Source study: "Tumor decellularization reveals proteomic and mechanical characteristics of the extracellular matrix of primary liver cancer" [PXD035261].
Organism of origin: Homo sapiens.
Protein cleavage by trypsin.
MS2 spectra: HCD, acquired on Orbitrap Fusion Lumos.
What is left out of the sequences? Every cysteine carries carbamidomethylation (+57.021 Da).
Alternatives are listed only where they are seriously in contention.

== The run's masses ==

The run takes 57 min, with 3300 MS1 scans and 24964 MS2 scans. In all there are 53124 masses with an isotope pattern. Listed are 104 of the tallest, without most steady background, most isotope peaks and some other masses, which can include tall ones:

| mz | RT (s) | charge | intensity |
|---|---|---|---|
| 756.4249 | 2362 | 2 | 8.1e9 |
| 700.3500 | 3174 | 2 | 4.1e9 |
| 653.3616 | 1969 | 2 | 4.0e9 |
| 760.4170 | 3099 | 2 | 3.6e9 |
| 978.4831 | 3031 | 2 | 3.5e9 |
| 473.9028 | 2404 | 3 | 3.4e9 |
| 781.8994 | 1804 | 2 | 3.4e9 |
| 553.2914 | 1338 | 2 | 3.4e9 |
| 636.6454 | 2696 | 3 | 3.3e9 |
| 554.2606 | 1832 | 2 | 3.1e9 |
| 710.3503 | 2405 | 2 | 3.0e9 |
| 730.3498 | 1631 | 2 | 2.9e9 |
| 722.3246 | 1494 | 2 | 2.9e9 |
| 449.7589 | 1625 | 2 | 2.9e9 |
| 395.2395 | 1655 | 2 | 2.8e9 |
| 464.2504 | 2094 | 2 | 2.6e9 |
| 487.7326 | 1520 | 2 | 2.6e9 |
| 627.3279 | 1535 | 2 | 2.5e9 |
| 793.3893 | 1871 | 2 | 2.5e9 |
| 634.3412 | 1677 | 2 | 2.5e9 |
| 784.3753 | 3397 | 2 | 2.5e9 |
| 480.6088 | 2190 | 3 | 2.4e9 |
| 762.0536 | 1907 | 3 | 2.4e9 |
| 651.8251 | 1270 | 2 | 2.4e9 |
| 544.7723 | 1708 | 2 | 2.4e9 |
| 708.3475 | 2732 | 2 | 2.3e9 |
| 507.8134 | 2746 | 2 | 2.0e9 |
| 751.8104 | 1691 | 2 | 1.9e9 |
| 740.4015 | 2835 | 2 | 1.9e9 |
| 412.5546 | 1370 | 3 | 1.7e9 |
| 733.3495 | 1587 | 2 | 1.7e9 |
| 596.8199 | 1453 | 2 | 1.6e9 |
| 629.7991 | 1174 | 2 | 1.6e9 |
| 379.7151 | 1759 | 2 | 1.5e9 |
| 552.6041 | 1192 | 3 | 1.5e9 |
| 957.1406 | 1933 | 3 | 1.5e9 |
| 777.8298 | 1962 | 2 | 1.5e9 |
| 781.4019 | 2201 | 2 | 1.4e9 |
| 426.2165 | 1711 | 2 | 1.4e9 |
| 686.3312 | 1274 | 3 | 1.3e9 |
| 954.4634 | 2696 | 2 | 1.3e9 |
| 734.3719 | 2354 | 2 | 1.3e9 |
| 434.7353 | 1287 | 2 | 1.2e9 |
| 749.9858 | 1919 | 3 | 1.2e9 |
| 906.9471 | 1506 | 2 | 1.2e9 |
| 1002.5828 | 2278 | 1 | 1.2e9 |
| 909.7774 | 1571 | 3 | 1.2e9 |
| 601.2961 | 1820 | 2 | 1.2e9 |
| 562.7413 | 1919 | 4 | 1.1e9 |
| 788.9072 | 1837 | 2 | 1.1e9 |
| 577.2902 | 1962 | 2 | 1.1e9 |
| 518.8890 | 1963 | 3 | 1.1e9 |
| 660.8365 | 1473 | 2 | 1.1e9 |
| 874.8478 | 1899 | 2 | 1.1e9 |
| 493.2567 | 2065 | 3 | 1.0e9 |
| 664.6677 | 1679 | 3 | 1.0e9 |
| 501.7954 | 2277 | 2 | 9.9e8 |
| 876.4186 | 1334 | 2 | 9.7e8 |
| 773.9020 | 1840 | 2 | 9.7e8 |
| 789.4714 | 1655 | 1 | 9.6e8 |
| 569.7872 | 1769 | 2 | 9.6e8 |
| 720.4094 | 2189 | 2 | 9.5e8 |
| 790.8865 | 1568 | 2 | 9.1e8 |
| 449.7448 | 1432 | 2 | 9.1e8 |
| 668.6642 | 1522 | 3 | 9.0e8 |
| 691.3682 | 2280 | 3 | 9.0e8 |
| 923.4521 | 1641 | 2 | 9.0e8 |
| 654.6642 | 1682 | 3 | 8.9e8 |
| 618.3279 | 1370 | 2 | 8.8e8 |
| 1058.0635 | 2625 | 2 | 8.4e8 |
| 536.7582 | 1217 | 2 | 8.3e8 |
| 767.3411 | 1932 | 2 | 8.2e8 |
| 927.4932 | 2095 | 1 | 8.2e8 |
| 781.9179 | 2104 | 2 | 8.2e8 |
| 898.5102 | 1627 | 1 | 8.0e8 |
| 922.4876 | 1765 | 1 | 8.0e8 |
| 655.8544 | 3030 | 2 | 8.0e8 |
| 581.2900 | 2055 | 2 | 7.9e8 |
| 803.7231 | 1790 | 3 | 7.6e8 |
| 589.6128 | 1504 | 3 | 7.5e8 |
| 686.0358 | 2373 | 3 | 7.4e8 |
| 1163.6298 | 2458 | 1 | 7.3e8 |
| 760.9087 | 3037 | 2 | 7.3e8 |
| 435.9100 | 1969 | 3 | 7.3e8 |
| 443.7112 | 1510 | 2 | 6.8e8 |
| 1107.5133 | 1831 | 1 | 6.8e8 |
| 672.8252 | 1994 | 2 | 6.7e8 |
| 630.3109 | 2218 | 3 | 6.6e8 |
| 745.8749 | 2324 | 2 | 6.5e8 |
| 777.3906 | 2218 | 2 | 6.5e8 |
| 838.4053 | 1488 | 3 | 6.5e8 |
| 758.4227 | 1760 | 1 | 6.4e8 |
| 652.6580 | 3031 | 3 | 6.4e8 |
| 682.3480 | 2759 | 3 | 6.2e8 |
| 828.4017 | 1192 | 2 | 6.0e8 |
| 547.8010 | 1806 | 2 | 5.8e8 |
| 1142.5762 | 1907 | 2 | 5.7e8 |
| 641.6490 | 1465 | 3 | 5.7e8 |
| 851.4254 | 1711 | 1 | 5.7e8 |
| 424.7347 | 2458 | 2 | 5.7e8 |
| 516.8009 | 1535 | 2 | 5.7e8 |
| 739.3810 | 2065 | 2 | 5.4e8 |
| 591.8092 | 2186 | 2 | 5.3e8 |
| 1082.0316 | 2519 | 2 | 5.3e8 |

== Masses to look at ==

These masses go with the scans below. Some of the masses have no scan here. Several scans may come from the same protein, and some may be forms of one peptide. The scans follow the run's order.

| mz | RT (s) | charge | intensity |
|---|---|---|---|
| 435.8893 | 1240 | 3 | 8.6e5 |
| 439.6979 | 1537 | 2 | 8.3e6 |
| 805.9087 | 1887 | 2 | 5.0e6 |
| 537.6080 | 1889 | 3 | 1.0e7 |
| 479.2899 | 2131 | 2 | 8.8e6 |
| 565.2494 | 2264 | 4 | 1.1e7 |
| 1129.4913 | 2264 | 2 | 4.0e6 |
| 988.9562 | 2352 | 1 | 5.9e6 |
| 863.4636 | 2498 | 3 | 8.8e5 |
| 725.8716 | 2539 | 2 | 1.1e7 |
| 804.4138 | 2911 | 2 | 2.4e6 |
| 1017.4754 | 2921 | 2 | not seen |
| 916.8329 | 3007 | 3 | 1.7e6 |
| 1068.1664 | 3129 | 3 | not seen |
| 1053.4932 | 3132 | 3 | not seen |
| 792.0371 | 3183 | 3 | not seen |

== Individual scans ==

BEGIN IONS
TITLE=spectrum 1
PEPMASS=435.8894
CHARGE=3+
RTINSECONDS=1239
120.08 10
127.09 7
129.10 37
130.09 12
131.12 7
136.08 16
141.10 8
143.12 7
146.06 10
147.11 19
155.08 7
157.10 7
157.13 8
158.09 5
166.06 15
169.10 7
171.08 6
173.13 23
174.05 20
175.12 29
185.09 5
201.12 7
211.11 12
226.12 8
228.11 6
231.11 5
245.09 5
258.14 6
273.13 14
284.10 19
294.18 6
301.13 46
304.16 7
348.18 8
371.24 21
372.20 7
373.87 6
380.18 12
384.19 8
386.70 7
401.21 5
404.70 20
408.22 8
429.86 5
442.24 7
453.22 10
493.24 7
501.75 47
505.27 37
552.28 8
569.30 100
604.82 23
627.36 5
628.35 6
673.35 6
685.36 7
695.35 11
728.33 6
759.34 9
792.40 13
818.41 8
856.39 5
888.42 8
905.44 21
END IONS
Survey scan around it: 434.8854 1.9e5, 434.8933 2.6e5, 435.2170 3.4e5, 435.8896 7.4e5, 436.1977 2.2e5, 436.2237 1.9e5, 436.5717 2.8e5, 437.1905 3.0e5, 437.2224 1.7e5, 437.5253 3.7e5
What it could be:
#1 AQAHEALSPPER [doubtful]
Source protein: TRPM8 channel-associated factor 2 (TCAF2, A6NFQ2), if the peptide is right
Peak labels: 158.09 = y1-NH3; 175.12 = y1; 304.16 = y2; 384.19 = y3-NH3; 401.21 = y3; 404.70 = b8++; 453.22 = b9++; 493.24 = b10-NH3++; 501.75 = b10++; 888.42 = b9-NH3; 905.44 = b9

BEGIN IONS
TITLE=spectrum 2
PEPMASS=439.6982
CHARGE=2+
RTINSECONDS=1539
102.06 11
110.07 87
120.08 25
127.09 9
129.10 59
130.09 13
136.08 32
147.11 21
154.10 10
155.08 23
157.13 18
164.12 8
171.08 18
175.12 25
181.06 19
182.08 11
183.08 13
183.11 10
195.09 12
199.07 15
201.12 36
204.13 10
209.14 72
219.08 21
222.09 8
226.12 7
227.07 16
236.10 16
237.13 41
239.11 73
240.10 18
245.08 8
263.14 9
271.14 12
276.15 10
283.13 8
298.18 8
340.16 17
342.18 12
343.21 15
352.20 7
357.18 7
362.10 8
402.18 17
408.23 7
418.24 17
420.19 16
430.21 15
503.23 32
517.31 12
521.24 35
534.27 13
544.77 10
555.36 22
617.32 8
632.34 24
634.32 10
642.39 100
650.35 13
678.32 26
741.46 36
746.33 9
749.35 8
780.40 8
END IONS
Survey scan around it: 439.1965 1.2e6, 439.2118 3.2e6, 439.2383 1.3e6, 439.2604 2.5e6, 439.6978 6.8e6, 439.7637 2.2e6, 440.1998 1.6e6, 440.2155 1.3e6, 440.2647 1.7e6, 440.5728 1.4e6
What it could be:
#1 EDITHTY [confident]
Source protein: Protein-glutamine gamma-glutamyltransferase 2 (TGM2, P21980)
Peak labels: 102.06 = a1; 110.07 = imm. H; 136.08 = imm. Y; 182.08 = y1; 227.07 = b2-H2O; 245.08 = b2; 283.13 = y2; 340.16 = internal THT; 352.20 = internal ITH; 402.18 = y3-H2O; 420.19 = y3; 503.23 = y4-H2O; 521.24 = y4; 634.32 = y5; 749.35 = y6

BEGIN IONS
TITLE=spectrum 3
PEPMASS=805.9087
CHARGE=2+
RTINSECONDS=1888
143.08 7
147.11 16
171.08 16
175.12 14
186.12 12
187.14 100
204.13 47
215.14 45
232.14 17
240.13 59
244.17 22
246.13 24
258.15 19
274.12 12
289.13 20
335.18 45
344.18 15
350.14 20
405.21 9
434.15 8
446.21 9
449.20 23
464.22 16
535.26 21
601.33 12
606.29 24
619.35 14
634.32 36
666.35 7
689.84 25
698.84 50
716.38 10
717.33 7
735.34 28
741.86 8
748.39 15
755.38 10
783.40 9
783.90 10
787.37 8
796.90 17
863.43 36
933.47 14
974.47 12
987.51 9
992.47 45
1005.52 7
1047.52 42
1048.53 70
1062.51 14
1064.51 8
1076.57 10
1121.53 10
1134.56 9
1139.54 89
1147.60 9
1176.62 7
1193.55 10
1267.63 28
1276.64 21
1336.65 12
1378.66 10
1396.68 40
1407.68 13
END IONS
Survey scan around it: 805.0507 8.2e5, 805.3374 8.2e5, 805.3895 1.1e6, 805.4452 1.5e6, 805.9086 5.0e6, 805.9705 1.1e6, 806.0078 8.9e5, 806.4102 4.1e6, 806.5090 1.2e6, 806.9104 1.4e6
What it could be:
#1 TIEKFEKEAAEMGK [confident]
Source protein: Elongation factor 1-alpha 1 (EEF1A1, P68104) (or a close relative)
Peak labels: 143.08 = internal AA; 147.11 = y1; 186.12 = y2-H2O; 187.14 = a2; 204.13 = y2; 215.14 = b2; 240.13 = internal EK-H2O; 258.15 = internal EK; 335.18 = y3; 344.18 = b3; 405.21 = internal EKF; 446.21 = y4-H2O; 464.22 = y4; 535.26 = y5; 601.33 = b5-H2O; 606.29 = y6; 619.35 = b5; 634.32 = y11++; 689.84 = y12-H2O++; 698.84 = y12++; 717.33 = y7-H2O; 735.34 = y7; 748.39 = b6; 755.38 = y13++; 796.90 = precursor-H2O++; 863.43 = y8; 974.47 = y9-H2O; 987.51 = b8-H2O; 992.47 = y9; 1005.52 = b8; 1076.57 = b9; 1121.53 = y10-H2O; 1139.54 = y10; 1147.60 = b10; 1267.63 = y11; 1276.64 = b11; 1378.66 = y12-H2O; 1396.68 = y12; 1407.68 = b12

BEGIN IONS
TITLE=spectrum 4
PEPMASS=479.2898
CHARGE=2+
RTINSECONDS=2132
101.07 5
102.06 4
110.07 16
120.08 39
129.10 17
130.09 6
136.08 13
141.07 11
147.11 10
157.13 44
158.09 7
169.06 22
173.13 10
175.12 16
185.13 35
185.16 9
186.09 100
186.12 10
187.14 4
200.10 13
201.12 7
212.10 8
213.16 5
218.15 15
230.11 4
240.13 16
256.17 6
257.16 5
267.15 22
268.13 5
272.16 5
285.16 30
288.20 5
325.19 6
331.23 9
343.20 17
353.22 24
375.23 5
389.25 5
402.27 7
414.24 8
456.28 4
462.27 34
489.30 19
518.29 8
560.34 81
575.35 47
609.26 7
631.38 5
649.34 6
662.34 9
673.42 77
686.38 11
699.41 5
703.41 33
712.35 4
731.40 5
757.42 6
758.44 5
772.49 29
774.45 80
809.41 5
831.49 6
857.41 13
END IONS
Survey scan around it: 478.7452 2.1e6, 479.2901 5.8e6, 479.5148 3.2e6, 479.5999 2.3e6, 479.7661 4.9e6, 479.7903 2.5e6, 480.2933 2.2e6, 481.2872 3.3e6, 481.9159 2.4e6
What it could be:
#1 ANVIASALAK [confident]
Source protein: UDP-glucuronosyltransferase 2B4 (UGT2B4, P06133)
Peak labels: 129.10 = y1-H2O; 130.09 = y1-NH3; 147.11 = y1; 157.13 = internal IA-CO; 158.09 = a2; 169.06 = b2-NH3; 185.13 = internal IA; 185.16 = internal VI-CO; 186.09 = b2; 201.12 = y2-NH3; 212.10 = internal ASA-H2O; 213.16 = internal VI; 218.15 = y2; 230.11 = internal ASA; 256.17 = internal ALA; 257.16 = a3; 267.15 = b3-H2O; 268.13 = b3-NH3; 272.16 = y6-NH3++; 285.16 = b3; 331.23 = y3; 343.20 = internal IASA; 402.27 = y4; 489.30 = y5; 560.34 = y6; 673.42 = y7; 772.49 = y8

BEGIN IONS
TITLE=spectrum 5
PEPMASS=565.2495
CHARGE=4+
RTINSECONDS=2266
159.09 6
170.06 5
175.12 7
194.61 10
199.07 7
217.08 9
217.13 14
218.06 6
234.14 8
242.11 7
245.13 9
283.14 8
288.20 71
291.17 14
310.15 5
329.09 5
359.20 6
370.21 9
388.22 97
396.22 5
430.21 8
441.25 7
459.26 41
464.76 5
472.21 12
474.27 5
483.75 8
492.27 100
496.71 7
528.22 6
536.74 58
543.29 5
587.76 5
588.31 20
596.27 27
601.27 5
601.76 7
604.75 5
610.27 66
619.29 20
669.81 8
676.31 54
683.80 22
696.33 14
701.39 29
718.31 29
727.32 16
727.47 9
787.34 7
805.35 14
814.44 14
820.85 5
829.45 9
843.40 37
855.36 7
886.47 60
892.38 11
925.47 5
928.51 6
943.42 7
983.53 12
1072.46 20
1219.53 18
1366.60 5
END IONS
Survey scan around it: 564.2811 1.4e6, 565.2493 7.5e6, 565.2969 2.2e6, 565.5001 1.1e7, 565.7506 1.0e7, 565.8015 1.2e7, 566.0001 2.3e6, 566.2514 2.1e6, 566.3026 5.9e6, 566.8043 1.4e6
What it could be:
#1 INHCRFDEFFSEGCAPGSK [confident]
Source protein: Serotransferrin (TF, P02787)
Peak labels: 194.61 = y4++; 199.07 = internal SE-H2O; 217.08 = internal SE; 218.06 = internal GC; 234.14 = y2; 242.11 = internal PGS; 291.17 = y3; 310.15 = y6++; 370.21 = y4-H2O; 388.22 = y4; 441.25 = y5-H2O; 459.26 = y5; 472.21 = b7++; 528.22 = b12+++; 536.74 = b8++; 601.27 = internal HCRF; 601.76 = b9-NH3++; 610.27 = b9++; 619.29 = y6; 676.31 = y7; 683.80 = b10++; 718.31 = b11-H2O++; 727.32 = b11++; 787.34 = y8-H2O; 805.35 = y8; 892.38 = y9; 943.42 = b7; 1072.46 = b8; 1219.53 = b9; 1366.60 = b10
Apparently also in the isolation window: FPGQLNADLR (2+), giving 175.12 = y1; 245.13 = b2; 288.20 = y2; 430.21 = b4; 474.27 = y4; 543.29 = b5; 588.31 = y5; 701.39 = y6; 829.45 = y7; 843.40 = b8; 886.47 = y8; 983.53 = y9

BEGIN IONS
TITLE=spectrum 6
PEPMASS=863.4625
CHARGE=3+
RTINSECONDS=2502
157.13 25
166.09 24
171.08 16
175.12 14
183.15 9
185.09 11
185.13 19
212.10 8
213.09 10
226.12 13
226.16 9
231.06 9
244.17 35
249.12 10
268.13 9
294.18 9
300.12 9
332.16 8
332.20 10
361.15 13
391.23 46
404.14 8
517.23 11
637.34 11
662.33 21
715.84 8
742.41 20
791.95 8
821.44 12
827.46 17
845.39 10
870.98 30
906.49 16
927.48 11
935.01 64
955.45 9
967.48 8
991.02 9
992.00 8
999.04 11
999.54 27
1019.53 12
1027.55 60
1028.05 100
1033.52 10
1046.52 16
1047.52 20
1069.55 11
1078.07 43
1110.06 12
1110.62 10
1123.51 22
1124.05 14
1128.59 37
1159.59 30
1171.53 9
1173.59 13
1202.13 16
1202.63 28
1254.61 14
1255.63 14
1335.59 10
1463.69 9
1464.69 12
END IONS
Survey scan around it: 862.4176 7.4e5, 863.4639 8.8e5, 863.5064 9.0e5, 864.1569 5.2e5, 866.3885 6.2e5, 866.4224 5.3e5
What it could be:
#1 AIFTTGQGASAVGLTAYVQRHPVSR as its M+1 isotope [confident]
Source protein: DNA replication licensing factor MCM2 (MCM2, P49736)
Peak labels: 157.13 = a2; 175.12 = y1; 185.13 = b2; 332.20 = b3; 742.41 = y13++; 791.95 = y14++; 827.46 = y15++; 870.98 = y16++; 906.49 = y17++; 935.01 = y18++; 999.04 = y19++; 999.54 = y19++ iso1; 1027.55 = y20++; 1028.05 = y20++ iso1; 1069.55 = y21-NH3++; 1078.07 = y21++; 1128.59 = y22++; 1202.13 = y23++; 1202.63 = y23++ iso1

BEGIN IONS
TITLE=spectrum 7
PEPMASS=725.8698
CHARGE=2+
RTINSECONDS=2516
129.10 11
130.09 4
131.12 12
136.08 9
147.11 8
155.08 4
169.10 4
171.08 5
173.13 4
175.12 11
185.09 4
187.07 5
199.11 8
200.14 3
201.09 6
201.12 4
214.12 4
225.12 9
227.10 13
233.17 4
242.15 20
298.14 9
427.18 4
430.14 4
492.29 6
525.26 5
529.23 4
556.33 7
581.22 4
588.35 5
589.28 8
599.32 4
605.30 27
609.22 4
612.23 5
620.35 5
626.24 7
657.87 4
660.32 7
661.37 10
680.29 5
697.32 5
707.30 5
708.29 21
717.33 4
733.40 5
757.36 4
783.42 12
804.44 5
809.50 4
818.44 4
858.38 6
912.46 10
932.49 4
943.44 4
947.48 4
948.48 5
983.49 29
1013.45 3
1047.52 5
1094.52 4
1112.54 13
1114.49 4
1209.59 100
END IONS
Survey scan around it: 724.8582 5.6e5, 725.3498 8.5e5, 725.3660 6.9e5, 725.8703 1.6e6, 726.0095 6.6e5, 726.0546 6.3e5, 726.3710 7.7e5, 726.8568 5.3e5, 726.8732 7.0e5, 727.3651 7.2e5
What it could be:
#1 IQPEAEYQGFLR [confident]
Source protein: Tyrosine-protein kinase Fes/Fps (FES, P07332)
Peak labels: 136.08 = imm. Y; 175.12 = y1; 199.11 = internal PE-CO; 201.09 = internal EA; 225.12 = b2-NH3; 227.10 = internal PE; 242.15 = b2; 298.14 = internal PEA; 427.18 = internal PEAE; 492.29 = y4; 605.30 = y10++; 620.35 = y5; 660.32 = y11-H2O++; 783.42 = y6; 912.46 = y7; 983.49 = y8; 1094.52 = y9-H2O; 1112.54 = y9; 1209.59 = y10

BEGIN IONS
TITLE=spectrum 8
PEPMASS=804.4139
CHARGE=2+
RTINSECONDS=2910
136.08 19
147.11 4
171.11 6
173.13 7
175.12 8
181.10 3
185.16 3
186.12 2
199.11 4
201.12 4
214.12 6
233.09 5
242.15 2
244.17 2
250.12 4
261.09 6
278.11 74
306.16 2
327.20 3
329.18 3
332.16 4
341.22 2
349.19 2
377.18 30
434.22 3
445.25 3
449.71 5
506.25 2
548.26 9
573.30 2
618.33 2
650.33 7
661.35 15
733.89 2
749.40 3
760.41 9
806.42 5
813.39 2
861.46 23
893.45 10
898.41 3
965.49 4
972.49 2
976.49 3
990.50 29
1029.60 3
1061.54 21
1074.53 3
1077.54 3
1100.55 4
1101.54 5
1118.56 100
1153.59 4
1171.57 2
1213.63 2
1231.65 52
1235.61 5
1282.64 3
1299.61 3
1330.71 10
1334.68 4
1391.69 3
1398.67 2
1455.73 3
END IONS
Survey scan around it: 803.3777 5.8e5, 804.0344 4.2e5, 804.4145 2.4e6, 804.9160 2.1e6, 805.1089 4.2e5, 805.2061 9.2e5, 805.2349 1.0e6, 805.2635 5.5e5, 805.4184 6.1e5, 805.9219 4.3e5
What it could be:
#1 YNVLGAETVLNQMR [confident]
Source protein: Heterogeneous nuclear ribonucleoprotein U-like protein 2 (HNRNPUL2, Q1KMD3)
Peak labels: 136.08 = imm. Y; 171.11 = internal LG; 173.13 = internal TV-CO; 175.12 = y1; 201.12 = internal TV; 242.15 = internal LGA; 250.12 = a2; 261.09 = b2-NH3; 278.11 = b2; 306.16 = y2; 341.22 = internal VLGA; 349.19 = a3; 377.18 = b3; 434.22 = y3; 548.26 = y4; 618.33 = b6; 661.35 = y5; 760.41 = y6; 861.46 = y7; 972.49 = y8-H2O; 990.50 = y8; 1061.54 = y9; 1100.55 = y10-H2O; 1101.54 = y10-NH3; 1118.56 = y10; 1213.63 = y11-H2O; 1231.65 = y11; 1330.71 = y12
Apparently also in the isolation window: AAALEFLNRFEEAK (2+), giving 147.11 = y1; 214.12 = b3; 327.20 = b4; 893.45 = y7; 1282.64 = y10; 1391.69 = b12

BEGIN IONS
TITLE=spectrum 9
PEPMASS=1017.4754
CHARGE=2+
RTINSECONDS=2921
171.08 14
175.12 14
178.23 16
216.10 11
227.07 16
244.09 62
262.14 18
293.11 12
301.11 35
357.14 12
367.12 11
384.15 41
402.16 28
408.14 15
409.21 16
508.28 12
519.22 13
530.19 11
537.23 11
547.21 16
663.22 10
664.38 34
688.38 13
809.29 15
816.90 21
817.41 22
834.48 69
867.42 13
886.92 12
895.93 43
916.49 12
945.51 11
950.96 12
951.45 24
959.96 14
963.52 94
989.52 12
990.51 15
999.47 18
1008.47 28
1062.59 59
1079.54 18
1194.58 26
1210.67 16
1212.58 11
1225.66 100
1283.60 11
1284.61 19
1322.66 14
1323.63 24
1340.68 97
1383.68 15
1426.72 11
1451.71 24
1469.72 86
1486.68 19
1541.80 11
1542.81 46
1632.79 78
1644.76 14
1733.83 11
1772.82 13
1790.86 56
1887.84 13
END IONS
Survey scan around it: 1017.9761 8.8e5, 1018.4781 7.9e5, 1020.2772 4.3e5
What it could be:
#1 DQGTYEDYVEGLRVFDK [confident]
Source protein: Myosin light polypeptide 6 (MYL6, P60660)
Peak labels: 216.10 = a2; 227.07 = b2-NH3; 244.09 = b2; 262.14 = y2; 293.11 = internal YE; 301.11 = b3; 384.15 = b4-H2O; 402.16 = b4; 408.14 = internal YED; 409.21 = y3; 508.28 = y4; 547.21 = b5-H2O; 664.38 = y5; 809.29 = b7; 816.90 = y13++; 834.48 = y7; 867.42 = y14++; 895.93 = y15++; 945.51 = y8-H2O; 950.96 = y16-H2O++; 951.45 = y16-NH3++; 959.96 = y16++; 963.52 = y8; 1008.47 = precursor-H2O++; 1062.59 = y9; 1225.66 = y10; 1322.66 = y11-H2O; 1340.68 = y11; 1451.71 = y12-H2O; 1469.72 = y12; 1632.79 = y13; 1733.83 = y14; 1772.82 = b15; 1790.86 = y15; 1887.84 = b16

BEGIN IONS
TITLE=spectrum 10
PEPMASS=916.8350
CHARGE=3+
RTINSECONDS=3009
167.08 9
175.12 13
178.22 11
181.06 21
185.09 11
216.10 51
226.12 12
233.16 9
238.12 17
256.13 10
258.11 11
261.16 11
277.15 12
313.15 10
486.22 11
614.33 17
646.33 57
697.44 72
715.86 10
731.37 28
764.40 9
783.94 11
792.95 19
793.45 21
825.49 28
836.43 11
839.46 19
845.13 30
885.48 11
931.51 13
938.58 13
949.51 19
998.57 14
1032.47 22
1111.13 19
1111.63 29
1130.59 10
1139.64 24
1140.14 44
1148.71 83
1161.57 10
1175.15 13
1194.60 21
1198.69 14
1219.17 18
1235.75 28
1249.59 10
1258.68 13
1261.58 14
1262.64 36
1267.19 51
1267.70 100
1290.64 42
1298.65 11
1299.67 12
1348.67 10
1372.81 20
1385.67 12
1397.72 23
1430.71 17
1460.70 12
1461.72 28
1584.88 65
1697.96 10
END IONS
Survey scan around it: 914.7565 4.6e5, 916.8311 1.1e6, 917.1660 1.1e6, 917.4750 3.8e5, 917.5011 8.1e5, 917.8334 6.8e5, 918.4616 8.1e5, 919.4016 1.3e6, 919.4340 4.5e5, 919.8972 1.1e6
What it could be:
#1 SQPSAGPQLNALPDHSPLLQPGLAALR [confident]
Source protein: Alpha-tocopherol transfer protein (TTPA, P49638)
Peak labels: 175.12 = y1; 216.10 = b2; 226.12 = internal AGP; 238.12 = internal PSA-H2O; 256.13 = internal PSA; 313.15 = b3; 697.44 = y7; 783.94 = y15-H2O++; 792.95 = y15++; 793.45 = y15++ iso1; 825.49 = y8; 845.13 = y25+++; 938.58 = y9; 998.57 = y19++; 1111.13 = y21++; 1111.63 = y21++ iso1; 1139.64 = y22++; 1140.14 = y22++ iso1; 1148.71 = y11; 1175.15 = y23++; 1235.75 = y12; 1258.68 = y25-NH3++; 1267.19 = y25++; 1267.70 = y25++ iso1; 1372.81 = y13; 1584.88 = y15; 1697.96 = y16

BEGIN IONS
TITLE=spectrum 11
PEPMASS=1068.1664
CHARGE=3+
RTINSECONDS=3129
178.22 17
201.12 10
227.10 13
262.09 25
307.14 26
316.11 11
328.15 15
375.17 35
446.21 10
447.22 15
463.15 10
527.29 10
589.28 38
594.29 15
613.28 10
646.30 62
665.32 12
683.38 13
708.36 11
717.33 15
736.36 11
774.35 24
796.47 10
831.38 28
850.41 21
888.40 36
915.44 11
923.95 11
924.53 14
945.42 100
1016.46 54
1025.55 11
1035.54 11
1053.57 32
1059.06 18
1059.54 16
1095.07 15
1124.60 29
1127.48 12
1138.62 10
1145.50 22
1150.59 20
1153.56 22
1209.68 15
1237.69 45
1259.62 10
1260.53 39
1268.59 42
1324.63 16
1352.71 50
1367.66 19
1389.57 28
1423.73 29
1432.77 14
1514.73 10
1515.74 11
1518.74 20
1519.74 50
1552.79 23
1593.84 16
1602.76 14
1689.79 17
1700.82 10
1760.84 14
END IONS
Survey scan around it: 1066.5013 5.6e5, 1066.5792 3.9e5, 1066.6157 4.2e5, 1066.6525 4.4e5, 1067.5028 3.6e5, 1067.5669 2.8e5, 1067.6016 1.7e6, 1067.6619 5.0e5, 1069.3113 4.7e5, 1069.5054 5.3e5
What it could be:
#1 VDLAQRLQEALDAEM[Oxidation]LEDEAGGGGAGPGGACK as its M+1 isotope [confident]
Source protein: Heterogeneous nuclear ribonucleoprotein U-like protein 2 (HNRNPUL2, Q1KMD3)
Peak labels: 307.14 = y2; 316.11 = internal DAE; 463.15 = internal DAEM[Oxidation]; 589.28 = y6; 646.30 = y7; 683.38 = b6; 717.33 = y8; 774.35 = y9; 796.47 = b7; 831.38 = y10; 888.40 = y11; 924.53 = b8; 945.42 = y12; 1016.46 = y13; 1053.57 = b9; 1124.60 = b10; 1127.48 = y14-H2O; 1145.50 = y14; 1237.69 = b11; 1260.53 = y15; 1352.71 = b12; 1389.57 = y16; 1552.79 = b14

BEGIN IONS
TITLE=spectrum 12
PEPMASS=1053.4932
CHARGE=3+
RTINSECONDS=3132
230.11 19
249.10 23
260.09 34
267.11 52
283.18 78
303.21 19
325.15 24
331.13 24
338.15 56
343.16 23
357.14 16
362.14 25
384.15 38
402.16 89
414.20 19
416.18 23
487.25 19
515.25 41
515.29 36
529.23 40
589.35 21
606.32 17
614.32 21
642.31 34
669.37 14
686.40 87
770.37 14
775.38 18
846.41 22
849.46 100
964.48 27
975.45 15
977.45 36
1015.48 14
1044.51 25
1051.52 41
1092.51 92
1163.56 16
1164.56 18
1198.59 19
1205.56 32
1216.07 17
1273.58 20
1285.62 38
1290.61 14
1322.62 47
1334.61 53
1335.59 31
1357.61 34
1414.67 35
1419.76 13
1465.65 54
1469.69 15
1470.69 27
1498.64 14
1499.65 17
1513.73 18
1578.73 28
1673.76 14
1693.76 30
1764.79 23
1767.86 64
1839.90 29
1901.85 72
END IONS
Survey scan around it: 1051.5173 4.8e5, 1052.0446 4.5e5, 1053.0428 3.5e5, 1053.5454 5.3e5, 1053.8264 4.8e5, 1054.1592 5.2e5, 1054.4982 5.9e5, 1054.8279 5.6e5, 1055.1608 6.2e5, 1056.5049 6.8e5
What it could be:
#1 SGDAAIVDM[Oxidation]VPGKPMCVESFSDYPPLGRF [confident]
Source protein: Elongation factor 1-alpha 1 (EEF1A1, P68104) (or a close relative)
Peak labels: 260.09 = b3; 283.18 = internal PGK; 331.13 = b4; 362.14 = internal VDM[Oxidation]; 384.15 = b5-H2O; 402.16 = b5; 487.25 = a6; 515.25 = b6; 589.35 = y5; 614.32 = b7; 669.37 = y6-NH3; 686.40 = y6; 849.46 = y7; 964.48 = y8; 975.45 = b10; 1015.48 = y17++; 1051.52 = y9; 1092.51 = y19++; 1198.59 = y10; 1285.62 = y11; 1290.61 = y23-CH4SO++; 1322.62 = y23++; 1414.67 = y12; 1513.73 = y13; 1673.76 = y14; 1901.85 = y16

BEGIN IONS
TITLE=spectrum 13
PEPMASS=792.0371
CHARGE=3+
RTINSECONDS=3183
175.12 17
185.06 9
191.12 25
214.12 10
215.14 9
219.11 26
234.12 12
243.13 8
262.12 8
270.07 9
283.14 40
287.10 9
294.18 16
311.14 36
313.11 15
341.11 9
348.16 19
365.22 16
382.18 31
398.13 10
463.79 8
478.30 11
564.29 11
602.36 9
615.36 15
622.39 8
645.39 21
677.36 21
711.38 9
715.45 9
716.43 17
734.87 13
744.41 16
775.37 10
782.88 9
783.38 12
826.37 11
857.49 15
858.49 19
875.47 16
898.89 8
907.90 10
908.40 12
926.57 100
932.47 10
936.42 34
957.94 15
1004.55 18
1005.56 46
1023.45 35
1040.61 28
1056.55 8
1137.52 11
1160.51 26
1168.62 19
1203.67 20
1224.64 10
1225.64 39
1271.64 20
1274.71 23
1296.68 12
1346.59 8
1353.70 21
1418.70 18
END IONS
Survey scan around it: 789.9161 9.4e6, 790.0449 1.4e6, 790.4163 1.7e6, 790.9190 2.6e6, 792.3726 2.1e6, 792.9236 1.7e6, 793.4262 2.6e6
What it could be:
#1 FAELVYTGFWHSPECEFVR [confident]
Source protein: Argininosuccinate synthase (ASS1, P00966)
Peak labels: 175.12 = y1; 191.12 = a2; 219.11 = b2; 348.16 = b3; 826.37 = y13++; 898.89 = y14-H2O++; 907.90 = y14++; 908.40 = y14++ iso1; 936.42 = y7; 1023.45 = y8; 1160.51 = y9; 1346.59 = y10

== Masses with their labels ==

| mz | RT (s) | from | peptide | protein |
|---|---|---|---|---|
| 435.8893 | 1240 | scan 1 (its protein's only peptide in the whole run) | AQAHEALSPPER (only a guess) | TCAF2, if the peptide is right (rests on one peptide) |
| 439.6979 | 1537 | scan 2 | EDITHTY | TGM2 |
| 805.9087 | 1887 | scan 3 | TIEKFEKEAAEMGK | EEF1A1 (or a close relative) |
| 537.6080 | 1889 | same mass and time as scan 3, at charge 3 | TIEKFEKEAAEMGK | EEF1A1 (or a close relative) |
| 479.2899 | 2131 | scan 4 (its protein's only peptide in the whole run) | ANVIASALAK | UGT2B4 (rests on one peptide) |
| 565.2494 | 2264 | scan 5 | INHCRFDEFFSEGCAPGSK | TF |
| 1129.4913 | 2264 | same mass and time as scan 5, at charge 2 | INHCRFDEFFSEGCAPGSK | TF |
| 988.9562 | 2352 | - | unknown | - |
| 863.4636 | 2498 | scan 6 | AIFTTGQGASAVGLTAYVQRHPVSR as its M+1 isotope | MCM2 |
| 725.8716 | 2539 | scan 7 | IQPEAEYQGFLR | FES |
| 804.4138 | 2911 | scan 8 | YNVLGAETVLNQMR | HNRNPUL2 |
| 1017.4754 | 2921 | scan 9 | DQGTYEDYVEGLRVFDK | MYL6 |
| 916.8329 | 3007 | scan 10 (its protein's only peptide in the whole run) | SQPSAGPQLNALPDHSPLLQPGLAALR | TTPA (rests on one peptide) |
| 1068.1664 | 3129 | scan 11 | VDLAQRLQEALDAEM[Oxidation]LEDEAGGGGAGPGGACK as its M+1 isotope | HNRNPUL2 |
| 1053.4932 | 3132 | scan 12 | SGDAAIVDM[Oxidation]VPGKPMCVESFSDYPPLGRF | EEF1A1 (or a close relative) |
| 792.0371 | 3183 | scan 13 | FAELVYTGFWHSPECEFVR | ASS1 |

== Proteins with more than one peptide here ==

- Scans 3 and 12: 2 peptides of Elongation factor 1-alpha 1 (EEF1A1, P68104). These scans cover residues 38-51 and 396-424 of its 462 residues. Each could also come from a close relative.
- Scans 8 and 11: 2 peptides of Heterogeneous nuclear ribonucleoprotein U-like protein 2 (HNRNPUL2, Q1KMD3). These scans cover residues 27-58 and 481-494 of its 747 residues.